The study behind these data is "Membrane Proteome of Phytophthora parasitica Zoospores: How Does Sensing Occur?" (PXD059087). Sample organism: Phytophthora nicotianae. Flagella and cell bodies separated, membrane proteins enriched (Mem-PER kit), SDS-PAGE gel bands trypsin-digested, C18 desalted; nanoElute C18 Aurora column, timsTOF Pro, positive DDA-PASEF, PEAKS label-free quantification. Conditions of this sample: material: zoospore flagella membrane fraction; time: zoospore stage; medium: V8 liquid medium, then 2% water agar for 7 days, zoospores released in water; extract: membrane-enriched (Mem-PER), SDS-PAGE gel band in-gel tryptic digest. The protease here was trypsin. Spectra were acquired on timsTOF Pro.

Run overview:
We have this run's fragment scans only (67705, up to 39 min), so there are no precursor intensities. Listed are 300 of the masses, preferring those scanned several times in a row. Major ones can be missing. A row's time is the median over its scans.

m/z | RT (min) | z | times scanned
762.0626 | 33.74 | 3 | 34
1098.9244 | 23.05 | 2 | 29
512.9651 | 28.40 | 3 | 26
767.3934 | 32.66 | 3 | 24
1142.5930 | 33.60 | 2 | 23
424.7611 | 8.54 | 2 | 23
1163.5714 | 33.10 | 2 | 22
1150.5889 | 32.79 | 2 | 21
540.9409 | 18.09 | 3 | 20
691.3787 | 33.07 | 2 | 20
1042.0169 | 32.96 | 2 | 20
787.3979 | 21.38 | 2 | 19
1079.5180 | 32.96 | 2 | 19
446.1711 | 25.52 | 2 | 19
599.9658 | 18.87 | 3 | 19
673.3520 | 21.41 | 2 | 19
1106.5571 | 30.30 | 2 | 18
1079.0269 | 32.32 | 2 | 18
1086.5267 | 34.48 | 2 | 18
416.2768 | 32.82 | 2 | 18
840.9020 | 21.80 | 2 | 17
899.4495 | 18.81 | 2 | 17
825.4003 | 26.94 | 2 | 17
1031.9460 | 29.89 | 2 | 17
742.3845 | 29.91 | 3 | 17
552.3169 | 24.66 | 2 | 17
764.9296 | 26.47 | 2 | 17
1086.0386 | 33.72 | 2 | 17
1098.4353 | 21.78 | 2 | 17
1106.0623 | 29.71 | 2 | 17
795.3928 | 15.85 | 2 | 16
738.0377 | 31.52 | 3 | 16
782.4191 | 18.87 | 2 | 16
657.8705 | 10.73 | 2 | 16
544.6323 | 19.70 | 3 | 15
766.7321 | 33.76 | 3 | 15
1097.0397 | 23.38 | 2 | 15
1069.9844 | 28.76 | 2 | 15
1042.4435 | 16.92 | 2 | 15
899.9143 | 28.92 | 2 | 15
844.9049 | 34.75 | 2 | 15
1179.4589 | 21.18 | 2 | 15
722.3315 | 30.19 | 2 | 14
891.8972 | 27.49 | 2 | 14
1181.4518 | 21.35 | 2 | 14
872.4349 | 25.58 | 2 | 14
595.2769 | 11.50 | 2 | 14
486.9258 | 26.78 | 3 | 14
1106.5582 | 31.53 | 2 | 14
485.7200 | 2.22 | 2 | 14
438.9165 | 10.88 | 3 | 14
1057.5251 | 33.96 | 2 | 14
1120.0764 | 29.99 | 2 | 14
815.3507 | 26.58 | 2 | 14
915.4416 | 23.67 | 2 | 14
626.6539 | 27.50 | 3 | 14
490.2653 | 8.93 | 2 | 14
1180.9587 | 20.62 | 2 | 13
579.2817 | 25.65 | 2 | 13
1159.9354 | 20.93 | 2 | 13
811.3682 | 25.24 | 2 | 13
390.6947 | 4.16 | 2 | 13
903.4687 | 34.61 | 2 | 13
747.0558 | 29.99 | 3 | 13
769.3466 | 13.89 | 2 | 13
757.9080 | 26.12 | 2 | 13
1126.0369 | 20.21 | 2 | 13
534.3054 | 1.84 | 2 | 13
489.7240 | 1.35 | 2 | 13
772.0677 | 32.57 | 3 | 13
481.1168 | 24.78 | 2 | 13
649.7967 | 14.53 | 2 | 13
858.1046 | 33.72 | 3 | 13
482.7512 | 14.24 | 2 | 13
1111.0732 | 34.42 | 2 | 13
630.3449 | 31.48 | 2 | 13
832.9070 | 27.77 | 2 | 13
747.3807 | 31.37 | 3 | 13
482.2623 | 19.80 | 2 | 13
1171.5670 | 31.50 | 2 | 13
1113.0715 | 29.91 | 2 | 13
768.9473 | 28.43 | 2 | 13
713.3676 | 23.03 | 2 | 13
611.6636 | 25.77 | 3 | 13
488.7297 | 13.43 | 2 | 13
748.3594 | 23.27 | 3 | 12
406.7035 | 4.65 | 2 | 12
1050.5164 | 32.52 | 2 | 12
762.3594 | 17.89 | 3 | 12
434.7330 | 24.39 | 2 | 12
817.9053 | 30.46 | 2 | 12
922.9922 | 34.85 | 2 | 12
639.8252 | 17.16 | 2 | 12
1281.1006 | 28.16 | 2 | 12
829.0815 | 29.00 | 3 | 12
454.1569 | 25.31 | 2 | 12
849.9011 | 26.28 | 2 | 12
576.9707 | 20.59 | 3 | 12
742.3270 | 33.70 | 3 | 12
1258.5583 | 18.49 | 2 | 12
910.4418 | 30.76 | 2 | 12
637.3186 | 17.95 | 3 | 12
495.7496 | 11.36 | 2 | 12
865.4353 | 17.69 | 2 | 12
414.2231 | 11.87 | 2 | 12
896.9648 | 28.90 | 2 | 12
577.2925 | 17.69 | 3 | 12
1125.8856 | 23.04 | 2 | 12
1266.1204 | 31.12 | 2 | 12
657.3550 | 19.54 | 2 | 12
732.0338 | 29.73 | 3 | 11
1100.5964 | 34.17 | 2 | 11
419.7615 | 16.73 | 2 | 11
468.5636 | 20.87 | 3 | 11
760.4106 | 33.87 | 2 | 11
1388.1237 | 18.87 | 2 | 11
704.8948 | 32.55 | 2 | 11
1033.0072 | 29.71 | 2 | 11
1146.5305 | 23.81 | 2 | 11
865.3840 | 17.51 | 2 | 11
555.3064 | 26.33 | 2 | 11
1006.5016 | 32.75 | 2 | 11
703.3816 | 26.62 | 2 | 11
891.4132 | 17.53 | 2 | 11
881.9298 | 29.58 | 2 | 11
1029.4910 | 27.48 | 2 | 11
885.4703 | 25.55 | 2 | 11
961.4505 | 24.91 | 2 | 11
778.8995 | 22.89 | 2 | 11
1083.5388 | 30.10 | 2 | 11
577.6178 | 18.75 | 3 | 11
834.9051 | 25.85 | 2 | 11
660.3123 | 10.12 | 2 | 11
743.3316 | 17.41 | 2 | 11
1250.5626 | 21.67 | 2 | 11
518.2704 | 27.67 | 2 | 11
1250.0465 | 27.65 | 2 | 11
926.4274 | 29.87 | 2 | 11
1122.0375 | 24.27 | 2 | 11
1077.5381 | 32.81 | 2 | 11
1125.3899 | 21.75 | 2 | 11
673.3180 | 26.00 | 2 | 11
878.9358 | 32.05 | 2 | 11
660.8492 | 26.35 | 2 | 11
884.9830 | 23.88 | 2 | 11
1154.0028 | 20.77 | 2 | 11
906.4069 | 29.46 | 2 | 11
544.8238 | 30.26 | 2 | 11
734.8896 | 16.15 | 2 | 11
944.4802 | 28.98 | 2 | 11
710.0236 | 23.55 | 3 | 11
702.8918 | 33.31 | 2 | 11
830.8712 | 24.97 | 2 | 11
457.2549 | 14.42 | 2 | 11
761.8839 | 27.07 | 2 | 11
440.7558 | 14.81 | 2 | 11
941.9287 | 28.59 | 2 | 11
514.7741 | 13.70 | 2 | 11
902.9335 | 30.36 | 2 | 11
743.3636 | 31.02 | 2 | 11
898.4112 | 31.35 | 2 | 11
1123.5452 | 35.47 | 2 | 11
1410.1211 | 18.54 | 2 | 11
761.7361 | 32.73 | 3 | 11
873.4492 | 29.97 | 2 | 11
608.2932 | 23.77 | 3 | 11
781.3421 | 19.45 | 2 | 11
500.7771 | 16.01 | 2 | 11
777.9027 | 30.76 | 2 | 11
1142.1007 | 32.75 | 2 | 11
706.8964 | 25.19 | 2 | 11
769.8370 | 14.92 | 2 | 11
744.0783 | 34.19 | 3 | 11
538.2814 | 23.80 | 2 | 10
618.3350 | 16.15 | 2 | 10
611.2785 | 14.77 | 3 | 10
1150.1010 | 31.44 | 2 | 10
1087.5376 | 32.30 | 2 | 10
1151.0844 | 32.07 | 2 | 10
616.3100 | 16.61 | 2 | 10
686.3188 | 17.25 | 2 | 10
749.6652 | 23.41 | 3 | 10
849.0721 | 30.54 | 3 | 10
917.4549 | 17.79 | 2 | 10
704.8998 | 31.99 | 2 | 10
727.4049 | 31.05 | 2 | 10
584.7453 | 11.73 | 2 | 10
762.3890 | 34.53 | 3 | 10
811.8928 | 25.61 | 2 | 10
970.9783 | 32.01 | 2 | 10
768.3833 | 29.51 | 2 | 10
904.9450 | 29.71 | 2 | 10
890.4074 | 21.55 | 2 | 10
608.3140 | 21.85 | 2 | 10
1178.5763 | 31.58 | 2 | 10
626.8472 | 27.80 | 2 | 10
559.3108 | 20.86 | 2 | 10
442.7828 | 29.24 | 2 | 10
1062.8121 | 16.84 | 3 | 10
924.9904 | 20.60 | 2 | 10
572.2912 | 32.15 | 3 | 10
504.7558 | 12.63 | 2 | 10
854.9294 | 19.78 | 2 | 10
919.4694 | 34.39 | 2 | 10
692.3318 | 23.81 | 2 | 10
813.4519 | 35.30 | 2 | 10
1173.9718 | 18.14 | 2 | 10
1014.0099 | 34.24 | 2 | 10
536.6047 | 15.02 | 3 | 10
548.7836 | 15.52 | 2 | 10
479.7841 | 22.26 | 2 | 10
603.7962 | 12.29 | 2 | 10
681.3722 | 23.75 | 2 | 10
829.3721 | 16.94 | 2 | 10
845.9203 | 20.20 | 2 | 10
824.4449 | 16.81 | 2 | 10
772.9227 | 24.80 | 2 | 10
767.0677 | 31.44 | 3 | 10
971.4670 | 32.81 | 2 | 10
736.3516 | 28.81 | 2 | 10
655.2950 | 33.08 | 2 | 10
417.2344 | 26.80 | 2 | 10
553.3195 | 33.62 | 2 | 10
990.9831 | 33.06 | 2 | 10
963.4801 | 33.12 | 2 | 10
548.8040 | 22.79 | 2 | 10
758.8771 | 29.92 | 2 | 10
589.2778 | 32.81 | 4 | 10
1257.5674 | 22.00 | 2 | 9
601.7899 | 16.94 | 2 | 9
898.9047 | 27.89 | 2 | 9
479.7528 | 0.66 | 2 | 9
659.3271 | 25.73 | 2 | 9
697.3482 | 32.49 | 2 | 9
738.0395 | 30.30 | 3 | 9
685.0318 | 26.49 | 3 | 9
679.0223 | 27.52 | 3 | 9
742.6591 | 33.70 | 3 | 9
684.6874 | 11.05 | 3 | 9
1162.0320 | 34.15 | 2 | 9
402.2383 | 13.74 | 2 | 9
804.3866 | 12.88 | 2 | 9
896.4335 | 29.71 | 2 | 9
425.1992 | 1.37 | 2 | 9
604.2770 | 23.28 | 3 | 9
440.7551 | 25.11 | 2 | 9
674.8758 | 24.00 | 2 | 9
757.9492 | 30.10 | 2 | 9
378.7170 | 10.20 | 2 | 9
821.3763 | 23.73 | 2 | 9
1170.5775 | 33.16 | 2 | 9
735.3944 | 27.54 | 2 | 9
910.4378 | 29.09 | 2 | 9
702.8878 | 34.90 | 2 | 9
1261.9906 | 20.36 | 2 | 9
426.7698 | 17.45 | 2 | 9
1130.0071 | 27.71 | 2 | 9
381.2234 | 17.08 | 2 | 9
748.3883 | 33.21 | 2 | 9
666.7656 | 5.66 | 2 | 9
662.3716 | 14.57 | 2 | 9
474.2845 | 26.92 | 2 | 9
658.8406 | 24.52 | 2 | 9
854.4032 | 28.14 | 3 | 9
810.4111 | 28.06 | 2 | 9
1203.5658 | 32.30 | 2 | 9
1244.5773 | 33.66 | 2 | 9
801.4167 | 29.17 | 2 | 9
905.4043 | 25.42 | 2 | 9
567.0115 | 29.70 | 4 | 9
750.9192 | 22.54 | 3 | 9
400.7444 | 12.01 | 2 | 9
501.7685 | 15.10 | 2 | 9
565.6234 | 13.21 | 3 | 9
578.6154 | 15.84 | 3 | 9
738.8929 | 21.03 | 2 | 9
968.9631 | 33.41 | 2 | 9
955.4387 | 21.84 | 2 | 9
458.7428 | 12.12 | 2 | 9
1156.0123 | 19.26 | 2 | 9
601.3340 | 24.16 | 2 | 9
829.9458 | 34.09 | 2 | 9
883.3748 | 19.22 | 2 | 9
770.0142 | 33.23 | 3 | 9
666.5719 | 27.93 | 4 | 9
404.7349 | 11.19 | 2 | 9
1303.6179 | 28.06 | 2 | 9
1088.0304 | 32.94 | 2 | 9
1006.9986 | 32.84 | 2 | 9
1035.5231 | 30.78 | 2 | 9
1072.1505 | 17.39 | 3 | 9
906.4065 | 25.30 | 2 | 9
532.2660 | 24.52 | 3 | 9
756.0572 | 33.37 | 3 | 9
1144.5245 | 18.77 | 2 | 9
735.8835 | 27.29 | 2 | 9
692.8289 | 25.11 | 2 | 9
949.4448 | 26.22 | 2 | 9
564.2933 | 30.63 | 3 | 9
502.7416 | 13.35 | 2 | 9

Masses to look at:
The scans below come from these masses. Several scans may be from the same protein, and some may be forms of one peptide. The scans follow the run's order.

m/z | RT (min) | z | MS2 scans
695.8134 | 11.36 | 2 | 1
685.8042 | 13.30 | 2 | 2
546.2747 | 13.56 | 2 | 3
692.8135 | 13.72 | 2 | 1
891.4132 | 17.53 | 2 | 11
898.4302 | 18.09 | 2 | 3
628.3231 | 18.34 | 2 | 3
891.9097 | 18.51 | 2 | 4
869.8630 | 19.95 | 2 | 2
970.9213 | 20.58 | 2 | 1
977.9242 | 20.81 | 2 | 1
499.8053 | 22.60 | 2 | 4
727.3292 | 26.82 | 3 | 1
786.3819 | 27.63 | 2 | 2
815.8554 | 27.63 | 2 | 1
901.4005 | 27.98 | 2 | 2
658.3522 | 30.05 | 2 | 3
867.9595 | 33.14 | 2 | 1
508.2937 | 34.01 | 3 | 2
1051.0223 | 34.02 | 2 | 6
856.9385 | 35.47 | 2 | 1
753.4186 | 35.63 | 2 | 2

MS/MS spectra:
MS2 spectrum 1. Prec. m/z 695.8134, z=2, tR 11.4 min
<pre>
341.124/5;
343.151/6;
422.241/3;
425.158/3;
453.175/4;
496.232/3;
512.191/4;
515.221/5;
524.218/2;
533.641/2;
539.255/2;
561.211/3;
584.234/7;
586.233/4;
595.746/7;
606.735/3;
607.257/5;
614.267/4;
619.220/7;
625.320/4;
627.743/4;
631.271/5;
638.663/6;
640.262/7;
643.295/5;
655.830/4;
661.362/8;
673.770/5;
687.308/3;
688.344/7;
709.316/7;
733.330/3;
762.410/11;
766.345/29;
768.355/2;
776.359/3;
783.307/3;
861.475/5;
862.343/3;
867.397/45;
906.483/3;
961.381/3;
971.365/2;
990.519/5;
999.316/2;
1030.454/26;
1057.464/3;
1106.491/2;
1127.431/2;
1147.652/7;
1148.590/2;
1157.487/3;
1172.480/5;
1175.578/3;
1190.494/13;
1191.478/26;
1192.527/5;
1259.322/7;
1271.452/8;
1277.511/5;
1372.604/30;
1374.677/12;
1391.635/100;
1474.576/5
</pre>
Ion assignments:
  709.316 y6
  766.345 y7 +G
  867.397 y8 +T
  1030.454 y9 +Y
  1190.494 y10 +C[Carbamidomethyl]
  595.746 y10²⁺
  1277.511 y11 +S
  524.218 b4
  1172.480 y10-H2O
  607.257 b5-H2O
  1127.431 b10-H2O
Proposed sequence: LSC[Carbamidomethyl]YTGTDC[Carbamidomethyl]SVK, 90%
From: EGF-like domain-containing protein (AM588_10000758, A0A0W8CLE3)

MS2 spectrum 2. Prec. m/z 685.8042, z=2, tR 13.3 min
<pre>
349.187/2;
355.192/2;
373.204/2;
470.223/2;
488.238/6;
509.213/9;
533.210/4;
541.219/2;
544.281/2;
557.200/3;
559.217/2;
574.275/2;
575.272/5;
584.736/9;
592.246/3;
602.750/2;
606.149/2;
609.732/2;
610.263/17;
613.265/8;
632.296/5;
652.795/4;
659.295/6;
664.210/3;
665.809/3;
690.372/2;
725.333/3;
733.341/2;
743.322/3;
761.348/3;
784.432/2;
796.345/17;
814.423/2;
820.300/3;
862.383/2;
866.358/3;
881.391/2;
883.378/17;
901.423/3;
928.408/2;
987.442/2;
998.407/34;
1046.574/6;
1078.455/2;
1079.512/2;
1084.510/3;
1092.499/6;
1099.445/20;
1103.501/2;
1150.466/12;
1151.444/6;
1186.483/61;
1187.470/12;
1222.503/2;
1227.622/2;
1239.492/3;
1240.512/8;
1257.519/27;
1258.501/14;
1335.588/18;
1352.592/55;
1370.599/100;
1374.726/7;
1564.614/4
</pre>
Ion assignments:
  349.187 y3 +SSR
  509.213 y4 +C[Carbamidomethyl]
  610.263 y5 +T
  796.345 y6 +W
  883.378 y7 +S
  998.407 y8 +D
  1099.445 y9 +T
  1186.483 y10 +S
  1257.519 y11 +A
  373.204 b4
  488.238 b5 +D
  575.272 b6 +S
  761.348 b7 +W
  862.383 b8 +T
  592.246 y5-H2O
  866.358 y7-NH3
  541.219 y9-H2O²⁺
  584.736 y10-H2O²⁺
  1239.492 y11-H2O
  1240.512 y11-NH3
  355.192 b4-H2O
  470.223 b5-H2O
  743.322 b7-H2O
  1370.599 precursor
Proposed sequence: IASTDSWTC[Carbamidomethyl]SSR, 99%
From: EGF-like domain-containing protein (AM588_10000758, A0A0W8CLE3)

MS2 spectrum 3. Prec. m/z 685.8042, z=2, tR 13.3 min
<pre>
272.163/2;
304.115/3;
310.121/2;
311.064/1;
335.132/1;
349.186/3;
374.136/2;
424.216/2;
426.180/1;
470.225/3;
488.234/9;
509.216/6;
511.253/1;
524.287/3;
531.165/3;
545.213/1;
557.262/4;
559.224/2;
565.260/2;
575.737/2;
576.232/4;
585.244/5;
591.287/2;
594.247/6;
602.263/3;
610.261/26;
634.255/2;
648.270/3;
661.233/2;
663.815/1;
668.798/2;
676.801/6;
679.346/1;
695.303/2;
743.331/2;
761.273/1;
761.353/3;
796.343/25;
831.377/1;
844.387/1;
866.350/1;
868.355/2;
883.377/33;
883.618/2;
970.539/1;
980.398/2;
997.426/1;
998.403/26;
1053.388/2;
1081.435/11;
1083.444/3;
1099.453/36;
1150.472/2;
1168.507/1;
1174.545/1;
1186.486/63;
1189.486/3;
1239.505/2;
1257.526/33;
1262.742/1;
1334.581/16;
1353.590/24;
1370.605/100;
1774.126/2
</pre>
Same precursor as scan 2 and at about the same time. The peaks in common include scan 2's y4, y5, y6, y7, y8, y9, y10 and y11.
Ion assignments:
  349.186 y3 +SSR
  509.216 y4 +C[Carbamidomethyl]
  610.261 y5 +T
  796.343 y6 +W
  883.377 y7 +S
  998.403 y8 +D
  1099.453 y9 +T
  1186.486 y10 +S
  1257.526 y11 +A
  272.163 b3 +IAS
  488.234 b5 +TD
  761.353 b7 +SW
  866.350 y7-NH3
  980.398 y8-H2O
  1081.435 y9-H2O
  1239.505 y11-H2O
  470.225 b5-H2O
  557.262 b6-H2O
  743.331 b7-H2O
  844.387 b8-H2O
  676.801 precursor-H2O²⁺
  1370.605 precursor
  304.115 int STD
Proposed sequence: IASTDSWTC[Carbamidomethyl]SSR, 99%
From: EGF-like domain-containing protein (AM588_10000758, A0A0W8CLE3)

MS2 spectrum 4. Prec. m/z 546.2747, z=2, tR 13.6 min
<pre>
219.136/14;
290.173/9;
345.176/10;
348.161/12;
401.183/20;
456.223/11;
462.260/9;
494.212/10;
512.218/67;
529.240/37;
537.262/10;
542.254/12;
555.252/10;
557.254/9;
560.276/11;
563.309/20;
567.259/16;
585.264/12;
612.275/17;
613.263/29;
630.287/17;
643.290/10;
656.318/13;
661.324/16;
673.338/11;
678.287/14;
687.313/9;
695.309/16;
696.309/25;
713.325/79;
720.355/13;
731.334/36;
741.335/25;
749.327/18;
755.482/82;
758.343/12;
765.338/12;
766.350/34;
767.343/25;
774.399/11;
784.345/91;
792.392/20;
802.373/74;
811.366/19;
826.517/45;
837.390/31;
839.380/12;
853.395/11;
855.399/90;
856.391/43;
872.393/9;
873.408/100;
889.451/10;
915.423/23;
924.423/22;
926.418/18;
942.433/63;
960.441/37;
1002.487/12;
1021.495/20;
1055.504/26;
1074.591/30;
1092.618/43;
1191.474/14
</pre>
Ion assignments:
  219.136 y2 +SL
  290.173 y3 +A
  462.260 y5 +TA
  563.309 y6 +T
  401.183 b5
  529.240 b6 +Q
  630.287 b7 +T
  731.334 b8 +T
  802.373 b9 +A
  873.408 b10 +A
  960.441 b11 +S
  774.399 y8-H2O
  1002.487 y11-H2O
  512.218 b6-NH3
  612.275 b7-H2O
  613.263 b7-NH3
  713.325 b8-H2O
  855.399 b10-H2O
  856.391 b10-NH3
  942.433 b11-H2O
  537.262 precursor-H2O²⁺
Proposed sequence: AGGNTQTTAASL, 99%
From: EGF-like domain-containing protein (AM588_10000758, A0A0W8CLE3)

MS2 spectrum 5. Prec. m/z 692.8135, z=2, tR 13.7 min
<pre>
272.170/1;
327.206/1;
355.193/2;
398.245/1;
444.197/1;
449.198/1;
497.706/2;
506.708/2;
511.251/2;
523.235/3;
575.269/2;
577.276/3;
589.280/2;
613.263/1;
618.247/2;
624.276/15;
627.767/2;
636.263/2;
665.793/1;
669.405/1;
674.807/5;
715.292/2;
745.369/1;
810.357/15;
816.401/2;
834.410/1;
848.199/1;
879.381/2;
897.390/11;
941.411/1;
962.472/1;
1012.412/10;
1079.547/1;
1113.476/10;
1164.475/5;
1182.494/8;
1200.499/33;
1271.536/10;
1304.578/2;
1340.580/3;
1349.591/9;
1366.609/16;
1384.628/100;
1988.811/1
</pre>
Against scan 2, this peptide measures about 14.02 Da heavier. Recurring here: that scan's b6. Moved by the same mass: that scan's y4 to 523.235, y5 to 624.276, y6 to 810.357, y7 to 897.390, y8 to 1012.412.
Ion assignments:
  523.235 y4
  624.276 y5 +T
  810.357 y6 +W
  897.390 y7 +S
  449.198 y7²⁺
  1012.412 y8 +D
  506.708 y8²⁺
  1113.476 y9 +T
  1200.499 y10 +S
  1271.536 y11 +A
  636.263 y11²⁺
  575.269 b6
  879.381 y7-H2O
  497.706 y8-H2O²⁺
  1182.494 y10-H2O
  627.767 y11-NH3²⁺
  355.193 b4-H2O
Proposed sequence: IASTDSWTC[Propionamide]SSR, 70%
From: EGF-like domain-containing protein (AM588_10000758, A0A0W8CLE3), if the peptide is right

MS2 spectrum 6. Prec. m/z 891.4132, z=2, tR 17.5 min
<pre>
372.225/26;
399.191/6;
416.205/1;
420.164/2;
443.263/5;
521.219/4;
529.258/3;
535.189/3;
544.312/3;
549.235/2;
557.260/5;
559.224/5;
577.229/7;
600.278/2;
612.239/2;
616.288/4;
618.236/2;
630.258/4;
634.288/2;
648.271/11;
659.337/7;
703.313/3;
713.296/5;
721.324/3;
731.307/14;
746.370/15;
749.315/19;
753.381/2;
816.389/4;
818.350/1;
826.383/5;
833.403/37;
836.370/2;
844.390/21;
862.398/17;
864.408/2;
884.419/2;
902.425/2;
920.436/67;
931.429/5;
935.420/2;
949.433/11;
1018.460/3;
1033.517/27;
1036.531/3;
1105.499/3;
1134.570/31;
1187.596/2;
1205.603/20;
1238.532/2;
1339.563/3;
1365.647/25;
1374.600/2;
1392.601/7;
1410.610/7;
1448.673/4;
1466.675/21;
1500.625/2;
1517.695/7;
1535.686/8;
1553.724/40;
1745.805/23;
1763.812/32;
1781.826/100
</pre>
Ion assignments:
  372.225 y3 +PQK
  443.263 y4 +A
  544.312 y5 +T
  659.337 y6 +D
  746.370 y7 +S
  833.403 y8 +S
  920.436 y9 +S
  1033.517 y10 +L
  1134.570 y11 +T
  1205.603 y12 +A
  1365.647 y13 +C[Carbamidomethyl]
  1466.675 y14 +T
  1553.724 y15 +S
  577.229 b5
  648.271 b6 +A
  749.315 b7 +T
  862.398 b8 +L
  949.433 b9 +S
  1238.532 b12 +SSD
  1339.563 b13 +T
  1410.610 b14 +A
  902.425 y9-H2O
  1187.596 y12-H2O
  1448.673 y14-H2O
  1535.686 y15-H2O
  399.191 b4-H2O
  559.224 b5-H2O
  630.258 b6-H2O
  731.307 b7-H2O
  844.390 b8-H2O
  931.429 b9-H2O
  1018.460 b10-H2O
  1105.499 b11-H2O
  1392.601 b14-H2O
  549.235 a5
  721.324 a7
  1781.826 precursor
Proposed sequence: DISTC[Carbamidomethyl]ATLSSSDTAPQK, 99%
From: EGF-like domain-containing protein (AM588_10000758, A0A0W8CLE3)

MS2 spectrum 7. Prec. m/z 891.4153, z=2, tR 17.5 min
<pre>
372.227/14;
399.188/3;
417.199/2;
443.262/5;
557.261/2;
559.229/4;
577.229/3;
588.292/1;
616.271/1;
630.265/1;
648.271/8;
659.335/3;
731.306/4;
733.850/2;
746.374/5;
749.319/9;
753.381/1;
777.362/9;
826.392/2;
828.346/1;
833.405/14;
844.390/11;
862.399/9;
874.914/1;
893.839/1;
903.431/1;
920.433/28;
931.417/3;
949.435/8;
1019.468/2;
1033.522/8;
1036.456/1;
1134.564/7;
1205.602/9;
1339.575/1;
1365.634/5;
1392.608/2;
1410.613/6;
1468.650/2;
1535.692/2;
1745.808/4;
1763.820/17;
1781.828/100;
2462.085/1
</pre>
Same precursor as scan 6 and at about the same time. The peaks in common include that scan's y6, y7, y8, y9, y10, y11, y12 and y13.
Ion assignments:
  372.227 y3 +PQK
  443.262 y4 +A
  659.335 y6 +DT
  746.374 y7 +S
  833.405 y8 +S
  920.433 y9 +S
  1033.522 y10 +L
  1134.564 y11 +T
  1205.602 y12 +A
  1365.634 y13 +C[Carbamidomethyl]
  733.850 y14²⁺ +T
  777.362 y15²⁺ +S
  417.199 b4
  577.229 b5 +C[Carbamidomethyl]
  648.271 b6 +A
  749.319 b7 +T
  862.399 b8 +L
  949.435 b9 +S
  1036.456 b10 +S
  1339.575 b13 +SDT
  1410.613 b14 +A
  1535.692 y15-H2O
  399.188 b4-H2O
  559.229 b5-H2O
  630.265 b6-H2O
  731.306 b7-H2O
  844.390 b8-H2O
  931.417 b9-H2O
  1392.608 b14-H2O
  1781.828 precursor
Proposed sequence: DISTC[Carbamidomethyl]ATLSSSDTAPQK, 99%
From: EGF-like domain-containing protein (AM588_10000758, A0A0W8CLE3)

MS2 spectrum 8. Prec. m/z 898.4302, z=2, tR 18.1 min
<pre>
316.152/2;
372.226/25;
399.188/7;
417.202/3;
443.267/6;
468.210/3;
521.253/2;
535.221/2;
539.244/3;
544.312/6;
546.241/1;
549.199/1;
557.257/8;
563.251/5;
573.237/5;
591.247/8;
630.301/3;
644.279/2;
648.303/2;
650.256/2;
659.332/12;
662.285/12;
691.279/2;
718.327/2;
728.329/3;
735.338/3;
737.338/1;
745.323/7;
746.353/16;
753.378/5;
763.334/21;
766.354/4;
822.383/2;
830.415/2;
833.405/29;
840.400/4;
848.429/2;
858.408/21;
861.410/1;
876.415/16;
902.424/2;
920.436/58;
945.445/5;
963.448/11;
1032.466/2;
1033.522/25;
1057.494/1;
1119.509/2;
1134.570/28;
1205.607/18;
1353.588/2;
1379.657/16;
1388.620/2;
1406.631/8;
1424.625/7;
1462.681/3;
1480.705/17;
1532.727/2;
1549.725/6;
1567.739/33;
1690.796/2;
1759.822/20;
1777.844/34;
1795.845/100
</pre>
Compared with scan 7, this peptide measures about 14.03 Da heavier. Recurring here: that scan's b4, y3, y4, y8, y9, y10, y11 and y12. Shifted by that mass: scan 7's b5 to 591.247, b6 to 662.285, b7 to 763.334, b8 to 876.415, b9 to 963.448.
Ion assignments:
  372.226 y3 +PQK
  443.267 y4 +A
  544.312 y5 +T
  833.405 y8 +SSD
  920.436 y9 +S
  1033.522 y10 +L
  1134.570 y11 +T
  1205.607 y12 +A
  1379.657 y13 +C[Propionamide]
  1480.705 y14 +T
  1567.739 y15 +S
  316.152 b3 +DIS
  417.202 b4 +T
  591.247 b5 +C[Propionamide]
  662.285 b6 +A
  763.334 b7 +T
  876.415 b8 +L
  963.448 b9 +S
  1353.588 b13
  1424.625 b14 +A
  902.424 y9-H2O
  1462.681 y14-H2O
  1549.725 y15-H2O
  399.188 b4-H2O
  573.237 b5-H2O
  644.279 b6-H2O
  745.323 b7-H2O
  858.408 b8-H2O
  945.445 b9-H2O
  1032.466 b10-H2O
  1119.509 b11-H2O
  563.251 a5
  735.338 a7
  1795.845 precursor
Proposed sequence: DISTC[Propionamide]ATLSSSDTAPQK, 90%
From: EGF-like domain-containing protein (AM588_10000758, A0A0W8CLE3)

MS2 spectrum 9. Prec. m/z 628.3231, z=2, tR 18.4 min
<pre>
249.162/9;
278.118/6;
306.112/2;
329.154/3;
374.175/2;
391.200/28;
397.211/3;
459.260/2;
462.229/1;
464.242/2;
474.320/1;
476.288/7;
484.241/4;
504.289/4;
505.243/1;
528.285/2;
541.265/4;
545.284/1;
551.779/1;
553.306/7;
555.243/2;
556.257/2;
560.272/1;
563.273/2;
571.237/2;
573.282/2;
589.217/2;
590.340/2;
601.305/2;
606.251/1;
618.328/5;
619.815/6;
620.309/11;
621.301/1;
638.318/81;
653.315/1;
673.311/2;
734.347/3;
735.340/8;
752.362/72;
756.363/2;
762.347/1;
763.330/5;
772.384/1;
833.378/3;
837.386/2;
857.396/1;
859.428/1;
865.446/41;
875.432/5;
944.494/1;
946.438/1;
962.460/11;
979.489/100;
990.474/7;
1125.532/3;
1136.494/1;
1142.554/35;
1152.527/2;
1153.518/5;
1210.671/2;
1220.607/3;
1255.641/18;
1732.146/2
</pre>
Ion assignments:
  397.211 y3 +SYK
  484.241 y4 +S
  541.265 y5 +G
  638.318 y6 +P
  752.362 y7 +N
  865.446 y8 +I
  979.489 y9 +N
  1142.554 y10 +Y
  391.200 b3 +LYN
  504.289 b4 +I
  618.328 b5 +N
  859.428 b8 +PGS
  620.309 y6-H2O
  734.347 y7-H2O
  735.340 y7-NH3
  962.460 y9-NH3
  1125.532 y10-NH3
  563.273 y10-NH3²⁺
  374.175 b3-NH3
  601.305 b5-NH3
  249.162 a2
  476.288 a4
  619.815 precursor-NH3²⁺
  1255.641 precursor
  505.243 int YNIN
Proposed sequence: LYNINPGSSYK, 99%
From: EGF-like domain-containing protein (AM588_10000758, A0A0W8CLE3)

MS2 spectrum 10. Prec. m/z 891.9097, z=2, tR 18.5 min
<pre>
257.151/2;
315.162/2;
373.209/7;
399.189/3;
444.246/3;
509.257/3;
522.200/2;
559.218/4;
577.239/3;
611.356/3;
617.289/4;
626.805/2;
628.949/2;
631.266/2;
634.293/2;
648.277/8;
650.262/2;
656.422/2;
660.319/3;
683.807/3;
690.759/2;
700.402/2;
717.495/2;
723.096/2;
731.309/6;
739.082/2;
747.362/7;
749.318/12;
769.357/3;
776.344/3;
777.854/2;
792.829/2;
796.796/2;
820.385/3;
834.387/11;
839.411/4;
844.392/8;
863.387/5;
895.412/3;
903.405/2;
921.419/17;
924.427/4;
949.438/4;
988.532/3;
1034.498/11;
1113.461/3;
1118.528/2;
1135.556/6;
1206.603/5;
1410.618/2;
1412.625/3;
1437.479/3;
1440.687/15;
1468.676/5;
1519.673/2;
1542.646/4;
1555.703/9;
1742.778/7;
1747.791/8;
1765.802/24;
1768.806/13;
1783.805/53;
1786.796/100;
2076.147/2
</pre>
Compared with scan 7, this peptide measures about 0.99 Da heavier. Shared peaks include that scan's b5, b6, b7, b9 and b14. Moved by the same mass: scan 7's y3 to 373.209, y4 to 444.246, y6 to 660.319, y7 to 747.362, y8 to 834.387.
Ion assignments:
  373.209 y3 +PQ[Deamidated]K
  444.246 y4 +A
  660.319 y6 +DT
  747.362 y7 +S
  834.387 y8 +S
  921.419 y9 +S
  1034.498 y10 +L
  1135.556 y11 +T
  1206.603 y12 +A
  683.807 y13²⁺ +C[Carbamidomethyl]
  777.854 y15²⁺ +ST
  577.239 b5
  648.277 b6 +A
  749.318 b7 +T
  949.438 b9 +LS
  1410.618 b14
  903.405 y9-H2O
  1118.528 y11-NH3
  399.189 b4-H2O
  559.218 b5-H2O
  731.309 b7-H2O
  844.392 b8-H2O
Proposed sequence: DISTC[Carbamidomethyl]ATLSSSDTAPQ[Deamidated]K, 98%
From: EGF-like domain-containing protein (AM588_10000758, A0A0W8CLE3)

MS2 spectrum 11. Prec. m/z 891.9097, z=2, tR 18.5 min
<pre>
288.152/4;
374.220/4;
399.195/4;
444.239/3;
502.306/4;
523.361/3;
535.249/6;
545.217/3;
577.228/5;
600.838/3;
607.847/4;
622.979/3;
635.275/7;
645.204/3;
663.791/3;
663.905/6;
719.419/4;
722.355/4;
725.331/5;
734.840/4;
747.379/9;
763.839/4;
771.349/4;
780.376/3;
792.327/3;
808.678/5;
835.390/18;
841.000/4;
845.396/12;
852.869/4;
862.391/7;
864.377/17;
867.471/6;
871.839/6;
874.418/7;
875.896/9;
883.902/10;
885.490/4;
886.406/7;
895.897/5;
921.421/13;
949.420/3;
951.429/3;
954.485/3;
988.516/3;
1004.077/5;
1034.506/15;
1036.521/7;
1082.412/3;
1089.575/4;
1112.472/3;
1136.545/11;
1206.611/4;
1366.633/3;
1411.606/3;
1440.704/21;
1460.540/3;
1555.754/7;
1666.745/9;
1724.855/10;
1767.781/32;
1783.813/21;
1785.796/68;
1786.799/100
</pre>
Same neutral mass and time as scan 10, whose b5, b9, y4, y7, y9, y10 and y12 recur. So it is probably the same peptide, though this scan can't settle it alone.
Ion assignments: nothing assigned
Proposed sequence: unknown

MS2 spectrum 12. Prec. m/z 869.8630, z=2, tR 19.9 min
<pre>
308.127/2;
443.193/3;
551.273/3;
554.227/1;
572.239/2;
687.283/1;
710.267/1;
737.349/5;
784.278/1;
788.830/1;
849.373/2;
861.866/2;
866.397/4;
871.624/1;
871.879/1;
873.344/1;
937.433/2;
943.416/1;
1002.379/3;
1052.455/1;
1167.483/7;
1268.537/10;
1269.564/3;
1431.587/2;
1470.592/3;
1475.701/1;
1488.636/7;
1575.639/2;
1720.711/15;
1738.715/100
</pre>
Ion assignments:
  551.273 y5
  737.349 y6 +W
  866.397 y7 +E
  937.433 y8 +A
  1052.455 y9 +D
  1167.483 y10 +D
  1268.537 y11 +T
  1431.587 y12 +Y
  1488.636 y13 +G
  1575.639 y14 +S
  308.127 b3 +YSG
  572.239 b5 +YT
  873.344 b8 +DDA
  1002.379 b9 +E
  849.373 y7-NH3
  1470.592 y13-H2O
  554.227 b5-H2O
  784.278 b7-H2O
  1738.715 precursor
Proposed sequence: YSGYTDDAEWTDSTK, 99%
From: EGF-like domain-containing protein (AM588_10000758, A0A0W8CLE3)

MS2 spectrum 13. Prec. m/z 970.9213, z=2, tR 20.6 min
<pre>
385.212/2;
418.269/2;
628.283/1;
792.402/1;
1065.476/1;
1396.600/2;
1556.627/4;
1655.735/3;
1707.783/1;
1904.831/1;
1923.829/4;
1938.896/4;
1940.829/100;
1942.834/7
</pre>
Ion assignments:
  418.269 y4
  792.402 y7 +C[Carbamidomethyl]DV
  1396.600 y13
  1556.627 y14 +C[Carbamidomethyl]
  385.212 b4
  628.283 b6-H2O
  1940.829 precursor
Proposed sequence: EGVVC[Carbamidomethyl]TDDGDTC[Carbamidomethyl]DVALSK, 90%
From: EGF-like domain-containing protein (AM588_10000758, A0A0W8CLE3)

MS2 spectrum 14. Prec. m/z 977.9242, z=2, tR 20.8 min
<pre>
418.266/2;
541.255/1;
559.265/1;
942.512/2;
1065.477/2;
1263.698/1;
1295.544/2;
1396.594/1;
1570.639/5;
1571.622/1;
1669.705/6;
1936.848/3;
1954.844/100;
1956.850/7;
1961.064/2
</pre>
Ion assignments:
  418.266 y4
  1295.544 y12
  1396.594 y13 +T
  1570.639 y14 +C[Propionamide]
  1669.705 y15 +V
  1954.844 precursor
Proposed sequence: EGVVC[Propionamide]TDDGDTC[Carbamidomethyl]DVALSK, 40%
From: EGF-like domain-containing protein (AM588_10000758, A0A0W8CLE3), if the peptide is right

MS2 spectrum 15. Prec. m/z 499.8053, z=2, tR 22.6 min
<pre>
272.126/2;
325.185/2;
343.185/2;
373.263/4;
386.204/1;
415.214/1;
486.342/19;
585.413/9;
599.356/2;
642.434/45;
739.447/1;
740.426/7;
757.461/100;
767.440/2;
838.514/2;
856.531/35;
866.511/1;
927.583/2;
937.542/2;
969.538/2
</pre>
Ion assignments:
  486.342 y4
  585.413 y5 +V
  642.434 y6 +G
  757.461 y7 +D
  856.531 y8 +V
  739.447 y7-H2O
  838.514 y8-H2O
  272.126 int VDG
Proposed sequence: AAVDGVIVVR, 99%
From: EGF-like domain-containing protein (AM588_10000758, A0A0W8CLE3)

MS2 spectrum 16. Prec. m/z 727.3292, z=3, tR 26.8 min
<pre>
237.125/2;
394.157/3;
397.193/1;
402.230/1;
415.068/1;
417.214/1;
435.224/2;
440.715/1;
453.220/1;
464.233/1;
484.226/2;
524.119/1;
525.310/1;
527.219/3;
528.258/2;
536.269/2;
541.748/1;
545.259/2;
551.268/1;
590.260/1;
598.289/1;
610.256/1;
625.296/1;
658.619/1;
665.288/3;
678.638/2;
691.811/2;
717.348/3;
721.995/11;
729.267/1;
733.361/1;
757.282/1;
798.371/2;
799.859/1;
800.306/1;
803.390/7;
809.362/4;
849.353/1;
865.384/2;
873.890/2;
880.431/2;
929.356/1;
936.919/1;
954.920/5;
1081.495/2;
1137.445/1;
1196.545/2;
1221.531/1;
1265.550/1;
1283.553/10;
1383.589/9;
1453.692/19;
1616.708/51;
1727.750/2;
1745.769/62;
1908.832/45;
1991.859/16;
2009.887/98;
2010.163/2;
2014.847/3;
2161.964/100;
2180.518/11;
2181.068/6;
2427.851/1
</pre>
Ion assignments:
  525.310 y4
  803.390 y6 +YD
  1081.495 y8 +DY
  1283.553 y10 +SD
  691.811 y11²⁺ +V
  1616.708 y13 +YA
  1745.769 y14 +E
  1908.832 y15 +Y
  954.920 y15²⁺
  2009.887 y16 +T
  435.224 b4
  798.371 b7 +EYA
  590.260 y9-NH3²⁺
  1265.550 y10-H2O
  799.859 y13-H2O²⁺
  1727.750 y14-H2O
  1991.859 y16-H2O
  417.214 b4-H2O
  527.219 int YEYA
Proposed sequence: GLTYEYAVSDDYYDKYSK, 99%
From: EGF-like domain-containing protein (AM588_10000758, A0A0W8CLE3)

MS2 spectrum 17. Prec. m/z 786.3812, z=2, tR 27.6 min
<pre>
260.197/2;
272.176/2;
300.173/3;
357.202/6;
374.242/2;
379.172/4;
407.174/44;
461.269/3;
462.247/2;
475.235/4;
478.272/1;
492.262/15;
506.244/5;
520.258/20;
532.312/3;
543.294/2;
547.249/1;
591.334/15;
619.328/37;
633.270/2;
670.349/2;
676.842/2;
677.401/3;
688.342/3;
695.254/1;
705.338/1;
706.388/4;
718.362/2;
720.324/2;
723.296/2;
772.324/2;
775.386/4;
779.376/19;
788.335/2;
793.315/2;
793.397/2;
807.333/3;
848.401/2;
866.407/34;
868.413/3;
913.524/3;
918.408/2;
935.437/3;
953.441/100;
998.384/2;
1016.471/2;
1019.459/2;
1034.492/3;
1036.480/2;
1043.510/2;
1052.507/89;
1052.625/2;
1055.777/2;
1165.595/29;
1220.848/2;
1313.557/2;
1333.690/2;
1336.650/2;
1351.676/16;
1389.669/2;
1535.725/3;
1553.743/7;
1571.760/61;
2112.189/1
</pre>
Ion assignments:
  260.197 y2 +LK
  374.242 y3 +N
  532.312 y5 +AS
  779.376 y7 +C[Carbamidomethyl]S
  866.407 y8 +S
  953.441 y9 +S
  1052.507 y10 +V
  1165.595 y11 +I
  1351.676 y12 +W
  407.174 b3 +YGW
  520.258 b4 +I
  619.328 b5 +V
  793.397 b7 +SS
  848.401 y8-H2O
  935.437 y9-H2O
  1034.492 y10-H2O
  775.386 b7-H2O
  492.262 a4
  591.334 a5
  1571.760 precursor
  272.176 int WI-CO
  300.173 int WI
Proposed sequence: YGWIVSSC[Carbamidomethyl]SASNLK, 99%
From: EGF-like domain-containing protein (AM588_10000758, A0A0W8CLE3)

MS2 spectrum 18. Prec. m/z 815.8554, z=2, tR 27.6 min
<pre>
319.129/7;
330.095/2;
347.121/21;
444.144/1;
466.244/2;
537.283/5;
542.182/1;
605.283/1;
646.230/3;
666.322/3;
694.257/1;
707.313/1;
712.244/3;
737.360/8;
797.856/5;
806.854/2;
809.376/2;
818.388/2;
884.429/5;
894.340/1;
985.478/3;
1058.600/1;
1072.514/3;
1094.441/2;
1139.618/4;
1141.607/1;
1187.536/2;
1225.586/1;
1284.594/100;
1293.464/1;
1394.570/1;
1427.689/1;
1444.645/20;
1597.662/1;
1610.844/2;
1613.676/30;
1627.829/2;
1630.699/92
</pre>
Ion assignments:
  466.244 y3 +YQR
  537.283 y4 +A
  666.322 y5 +E
  737.360 y6 +A
  884.429 y7 +F
  985.478 y8 +T
  1072.514 y9 +S
  1187.536 y10 +D
  1284.594 y11 +P
  1444.645 y12 +C[Carbamidomethyl]
  347.121 b2 +WC[Carbamidomethyl]
  646.230 b5 +PDS
  894.340 b7 +TF
  1094.441 b9 +AE
  319.129 a2
  806.854 precursor-H2O²⁺
  1630.699 precursor
Proposed sequence: WC[Carbamidomethyl]PDSTFAEAYQR, 99%
From: EGF-like domain-containing protein (AM588_10000758, A0A0W8CLE3)

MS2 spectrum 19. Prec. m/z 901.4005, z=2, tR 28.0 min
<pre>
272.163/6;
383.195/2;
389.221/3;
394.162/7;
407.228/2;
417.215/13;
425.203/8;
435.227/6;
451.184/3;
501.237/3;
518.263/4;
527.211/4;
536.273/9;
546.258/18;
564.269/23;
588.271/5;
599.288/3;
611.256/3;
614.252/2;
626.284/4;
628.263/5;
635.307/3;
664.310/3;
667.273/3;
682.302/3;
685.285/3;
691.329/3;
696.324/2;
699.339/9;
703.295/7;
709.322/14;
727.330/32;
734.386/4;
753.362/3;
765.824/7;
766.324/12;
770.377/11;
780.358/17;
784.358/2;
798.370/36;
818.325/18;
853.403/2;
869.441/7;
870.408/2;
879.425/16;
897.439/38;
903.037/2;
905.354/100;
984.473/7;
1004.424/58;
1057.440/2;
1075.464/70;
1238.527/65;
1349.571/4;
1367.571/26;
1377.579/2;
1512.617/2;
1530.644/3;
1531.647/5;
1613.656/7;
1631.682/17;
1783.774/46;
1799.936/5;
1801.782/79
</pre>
Against scan 16, this peptide measures about 378.18 Da lighter. Shared peaks include scan 16's b4 and b7. Moved by the same mass: scan 16's y6 to 425.203 (y3 here), y10 to 905.354 (y7 here), y13 to 1238.527 (y10 here), y14 to 1367.571 (y11 here), y15 to 1530.644 (y12 here).
Ion assignments:
  425.203 y3 +YDK
  588.271 y4 +Y
  703.295 y5 +D
  818.325 y6 +D
  905.354 y7 +S
  1004.424 y8 +V
  1075.464 y9 +A
  1238.527 y10 +Y
  1367.571 y11 +E
  1530.644 y12 +Y
  765.824 y12²⁺
  1631.682 y13 +T
  272.163 b3 +GLT
  435.227 b4 +Y
  564.269 b5 +E
  727.330 b6 +Y
  798.370 b7 +A
  897.439 b8 +V
  984.473 b9 +S
  1377.579 b12 +DDY
  685.285 y5-H2O
  1057.440 y9-H2O
  611.256 y10-NH3²⁺
  1349.571 y11-H2O
  1512.617 y12-H2O
  1613.656 y13-H2O
  417.215 b4-H2O
  546.258 b5-H2O
  709.322 b6-H2O
  780.358 b7-H2O
  879.425 b8-H2O
  407.228 a4
  536.273 a5
  699.339 a6
  770.377 a7
  869.441 a8
  1801.782 precursor
  394.162 int TYE
  766.324 y12²⁺ isotope
  1531.647 y12 isotope
Proposed sequence: GLTYEYAVSDDYYDK, 99%
From: EGF-like domain-containing protein (AM588_10000758, A0A0W8CLE3)

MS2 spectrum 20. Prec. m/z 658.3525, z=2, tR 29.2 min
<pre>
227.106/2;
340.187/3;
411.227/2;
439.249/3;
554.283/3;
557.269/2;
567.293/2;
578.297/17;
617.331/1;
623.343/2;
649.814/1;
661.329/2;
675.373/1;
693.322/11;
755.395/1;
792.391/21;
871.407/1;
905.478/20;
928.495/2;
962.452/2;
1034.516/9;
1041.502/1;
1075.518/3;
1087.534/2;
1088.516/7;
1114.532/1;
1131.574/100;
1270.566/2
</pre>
Ion assignments:
  578.297 y6
  693.322 y7 +D
  792.391 y8 +V
  905.478 y9 +I
  1034.516 y10 +E
  1131.574 y11 +P
  411.227 b4
  1114.532 y11-NH3
  227.106 int PE
  340.187 int LPE
  554.283 int PEIVD
Proposed sequence: ALPEIVDPYGGGK, 99%
From: Uncharacterized protein (L915_04619, W2JG02)

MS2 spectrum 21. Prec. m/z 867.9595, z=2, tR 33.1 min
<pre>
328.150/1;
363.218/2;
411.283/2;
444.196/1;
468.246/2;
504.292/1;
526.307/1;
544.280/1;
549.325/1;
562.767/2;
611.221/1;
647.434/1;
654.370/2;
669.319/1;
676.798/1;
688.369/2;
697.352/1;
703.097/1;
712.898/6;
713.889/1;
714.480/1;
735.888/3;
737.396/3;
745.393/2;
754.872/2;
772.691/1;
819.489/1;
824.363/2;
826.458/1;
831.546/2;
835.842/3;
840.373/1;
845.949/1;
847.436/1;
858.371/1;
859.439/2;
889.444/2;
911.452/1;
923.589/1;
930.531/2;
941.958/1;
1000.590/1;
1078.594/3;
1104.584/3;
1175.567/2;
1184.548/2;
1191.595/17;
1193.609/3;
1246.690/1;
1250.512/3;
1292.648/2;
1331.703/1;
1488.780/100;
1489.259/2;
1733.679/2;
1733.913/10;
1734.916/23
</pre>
Ion assignments: nothing assigned
Proposed sequence: no peptide assigned

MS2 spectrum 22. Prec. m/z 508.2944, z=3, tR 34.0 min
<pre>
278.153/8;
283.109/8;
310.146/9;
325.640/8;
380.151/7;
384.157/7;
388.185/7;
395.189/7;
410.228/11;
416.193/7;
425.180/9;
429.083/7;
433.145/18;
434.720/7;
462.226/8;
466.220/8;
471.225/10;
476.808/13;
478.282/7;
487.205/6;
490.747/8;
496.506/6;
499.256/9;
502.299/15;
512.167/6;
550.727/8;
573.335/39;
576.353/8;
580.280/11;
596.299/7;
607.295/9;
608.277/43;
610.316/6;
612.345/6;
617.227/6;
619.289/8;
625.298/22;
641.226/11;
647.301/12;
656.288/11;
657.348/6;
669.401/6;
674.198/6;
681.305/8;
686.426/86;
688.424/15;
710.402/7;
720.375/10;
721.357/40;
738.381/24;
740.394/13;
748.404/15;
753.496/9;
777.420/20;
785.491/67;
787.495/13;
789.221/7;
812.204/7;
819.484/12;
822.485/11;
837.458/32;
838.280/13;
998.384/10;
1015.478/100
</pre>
Ion assignments:
  502.299 y5
  573.335 y6 +A
  686.426 y7 +I
  785.491 y8 +V
  625.298 b6
  738.381 b7 +I
  837.458 b8 +V
  669.401 y7-NH3
  607.295 b6-H2O
  608.277 b6-NH3
  720.375 b7-H2O
  721.357 b7-NH3
Proposed sequence: QLGPDNIVIAIAGNK, 90%
From: Uncharacterized protein (L915_04619, W2JG02)

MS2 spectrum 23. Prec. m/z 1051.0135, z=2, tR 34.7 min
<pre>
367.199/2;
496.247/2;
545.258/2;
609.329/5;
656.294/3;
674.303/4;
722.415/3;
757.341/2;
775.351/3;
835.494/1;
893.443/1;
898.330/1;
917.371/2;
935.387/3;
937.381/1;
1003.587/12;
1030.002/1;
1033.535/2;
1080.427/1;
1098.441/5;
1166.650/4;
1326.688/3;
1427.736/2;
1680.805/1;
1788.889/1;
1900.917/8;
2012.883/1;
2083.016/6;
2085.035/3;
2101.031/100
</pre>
Ion assignments:
  367.199 y3 +YGK
  496.247 y4 +E
  609.329 y5 +L
  722.415 y6 +L
  835.494 y7 +L
  1003.587 y9 +PA
  1166.650 y10 +Y
  1326.688 y11 +C[Carbamidomethyl]
  1427.736 y12 +T
  893.443 y15²⁺ +QTE
  1900.917 y16 +D
  545.258 b5
  674.303 b6 +E
  775.351 b7 +T
  935.387 b8 +C[Carbamidomethyl]
  1098.441 b9 +Y
  656.294 b6-H2O
  757.341 b7-H2O
  917.371 b8-H2O
  1080.427 b9-H2O
  2101.031 precursor
Proposed sequence: TVDQTETC[Carbamidomethyl]YPALLLEYGK, 99%
From: EGF-like domain-containing protein (AM588_10000758, A0A0W8CLE3)

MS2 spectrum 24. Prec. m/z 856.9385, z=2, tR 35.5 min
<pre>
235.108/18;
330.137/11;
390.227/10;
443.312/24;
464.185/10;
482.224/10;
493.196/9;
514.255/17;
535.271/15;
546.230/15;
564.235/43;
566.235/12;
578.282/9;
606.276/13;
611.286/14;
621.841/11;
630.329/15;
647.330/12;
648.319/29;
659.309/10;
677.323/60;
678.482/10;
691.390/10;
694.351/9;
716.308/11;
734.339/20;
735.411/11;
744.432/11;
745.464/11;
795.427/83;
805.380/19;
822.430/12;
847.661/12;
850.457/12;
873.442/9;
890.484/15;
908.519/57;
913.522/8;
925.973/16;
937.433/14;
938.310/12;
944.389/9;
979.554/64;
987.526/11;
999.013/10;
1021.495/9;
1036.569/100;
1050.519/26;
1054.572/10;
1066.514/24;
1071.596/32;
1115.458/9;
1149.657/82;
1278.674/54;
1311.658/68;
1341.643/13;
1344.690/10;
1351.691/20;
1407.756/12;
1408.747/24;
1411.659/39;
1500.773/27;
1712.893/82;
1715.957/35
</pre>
Ion assignments:
  535.271 y5
  795.427 y7 +FI
  908.519 y8 +L
  979.554 y9 +A
  1036.569 y10 +G
  1149.657 y11 +I
  1278.674 y12 +E
  1407.756 y13 +E
  235.108 b2 +AY
  564.235 b5 +AEE
  677.323 b6 +I
  734.339 b7 +G
  805.380 b8 +A
  890.484 y8-H2O
  546.230 b5-H2O
  659.309 b6-H2O
  1712.893 precursor
  493.196 int YAEE
Proposed sequence: AYAEEIGALFIETSAK, 99%
From: Uncharacterized protein (L915_04619, W2JG02)

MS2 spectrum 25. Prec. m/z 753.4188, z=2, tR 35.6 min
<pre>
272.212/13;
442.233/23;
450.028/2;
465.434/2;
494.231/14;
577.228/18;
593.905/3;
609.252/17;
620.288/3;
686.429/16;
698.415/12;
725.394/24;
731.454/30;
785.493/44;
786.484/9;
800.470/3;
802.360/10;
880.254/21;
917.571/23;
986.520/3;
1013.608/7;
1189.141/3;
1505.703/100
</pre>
Ion assignments:
  686.429 y7
  785.493 y8 +V
  494.231 b5
  986.520 b10-H2O
Proposed sequence: [Gln->pyro-Glu]-QLGPDNIVIAIAGNK, 60%
From: Uncharacterized protein (L915_04619, W2JG02), if the peptide is right

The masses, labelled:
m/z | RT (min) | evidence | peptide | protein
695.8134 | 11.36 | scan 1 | LSC[Carbamidomethyl]YTGTDC[Carbamidomethyl]SVK | EGF-like domain-containing protein (A0A0W8CLE3)
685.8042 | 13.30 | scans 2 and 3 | IASTDSWTC[Carbamidomethyl]SSR | EGF-like domain-containing protein (A0A0W8CLE3)
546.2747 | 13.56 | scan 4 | AGGNTQTTAASL | EGF-like domain-containing protein (A0A0W8CLE3)
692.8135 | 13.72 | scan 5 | IASTDSWTC[Propionamide]SSR (uncertain) | EGF-like domain-containing protein (A0A0W8CLE3), if the peptide is right
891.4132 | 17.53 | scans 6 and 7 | DISTC[Carbamidomethyl]ATLSSSDTAPQK | EGF-like domain-containing protein (A0A0W8CLE3)
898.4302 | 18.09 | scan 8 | DISTC[Propionamide]ATLSSSDTAPQK | EGF-like domain-containing protein (A0A0W8CLE3)
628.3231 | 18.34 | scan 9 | LYNINPGSSYK | EGF-like domain-containing protein (A0A0W8CLE3)
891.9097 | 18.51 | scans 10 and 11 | DISTC[Carbamidomethyl]ATLSSSDTAPQ[Deamidated]K | EGF-like domain-containing protein (A0A0W8CLE3)
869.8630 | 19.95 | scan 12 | YSGYTDDAEWTDSTK | EGF-like domain-containing protein (A0A0W8CLE3)
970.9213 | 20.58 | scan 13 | EGVVC[Carbamidomethyl]TDDGDTC[Carbamidomethyl]DVALSK | EGF-like domain-containing protein (A0A0W8CLE3)
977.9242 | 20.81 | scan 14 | EGVVC[Propionamide]TDDGDTC[Carbamidomethyl]DVALSK (only a guess) | EGF-like domain-containing protein (A0A0W8CLE3), if the peptide is right
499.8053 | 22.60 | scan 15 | AAVDGVIVVR | EGF-like domain-containing protein (A0A0W8CLE3)
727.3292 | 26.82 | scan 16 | GLTYEYAVSDDYYDKYSK | EGF-like domain-containing protein (A0A0W8CLE3)
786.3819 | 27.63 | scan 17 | YGWIVSSC[Carbamidomethyl]SASNLK | EGF-like domain-containing protein (A0A0W8CLE3)
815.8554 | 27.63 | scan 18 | WC[Carbamidomethyl]PDSTFAEAYQR | EGF-like domain-containing protein (A0A0W8CLE3)
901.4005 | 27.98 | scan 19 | GLTYEYAVSDDYYDK | EGF-like domain-containing protein (A0A0W8CLE3)
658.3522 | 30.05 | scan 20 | ALPEIVDPYGGGK | Uncharacterized protein (W2JG02)
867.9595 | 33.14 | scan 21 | unknown | -
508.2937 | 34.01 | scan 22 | QLGPDNIVIAIAGNK | Uncharacterized protein (W2JG02)
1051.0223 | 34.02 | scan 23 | TVDQTETC[Carbamidomethyl]YPALLLEYGK | EGF-like domain-containing protein (A0A0W8CLE3)
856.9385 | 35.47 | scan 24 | AYAEEIGALFIETSAK | Uncharacterized protein (W2JG02)
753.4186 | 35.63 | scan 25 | [Gln->pyro-Glu]-QLGPDNIVIAIAGNK (uncertain) | Uncharacterized protein (W2JG02), if the peptide is right

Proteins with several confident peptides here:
- Scans 1, 2, 3, 4, 6, 7, 8, 9, 10, 12, 13, 15, 16, 17, 18, 19 and 23: 13 peptides of EGF-like domain-containing protein (AM588_10000758, A0A0W8CLE3). These scans cover residues 345-354, 371-388, 405-415, 466-483, 589-601, 701-715, 736-779, 825-853 and 892-903 of its 903 residues. Scans 5 and 14 may belong here too.
- Scans 20, 22 and 24: 3 peptides of Uncharacterized protein (L915_04619, W2JG02). These scans cover residues 156-170, 186-201 and 226-238 of its 245 residues. Scan 25 may belong here too.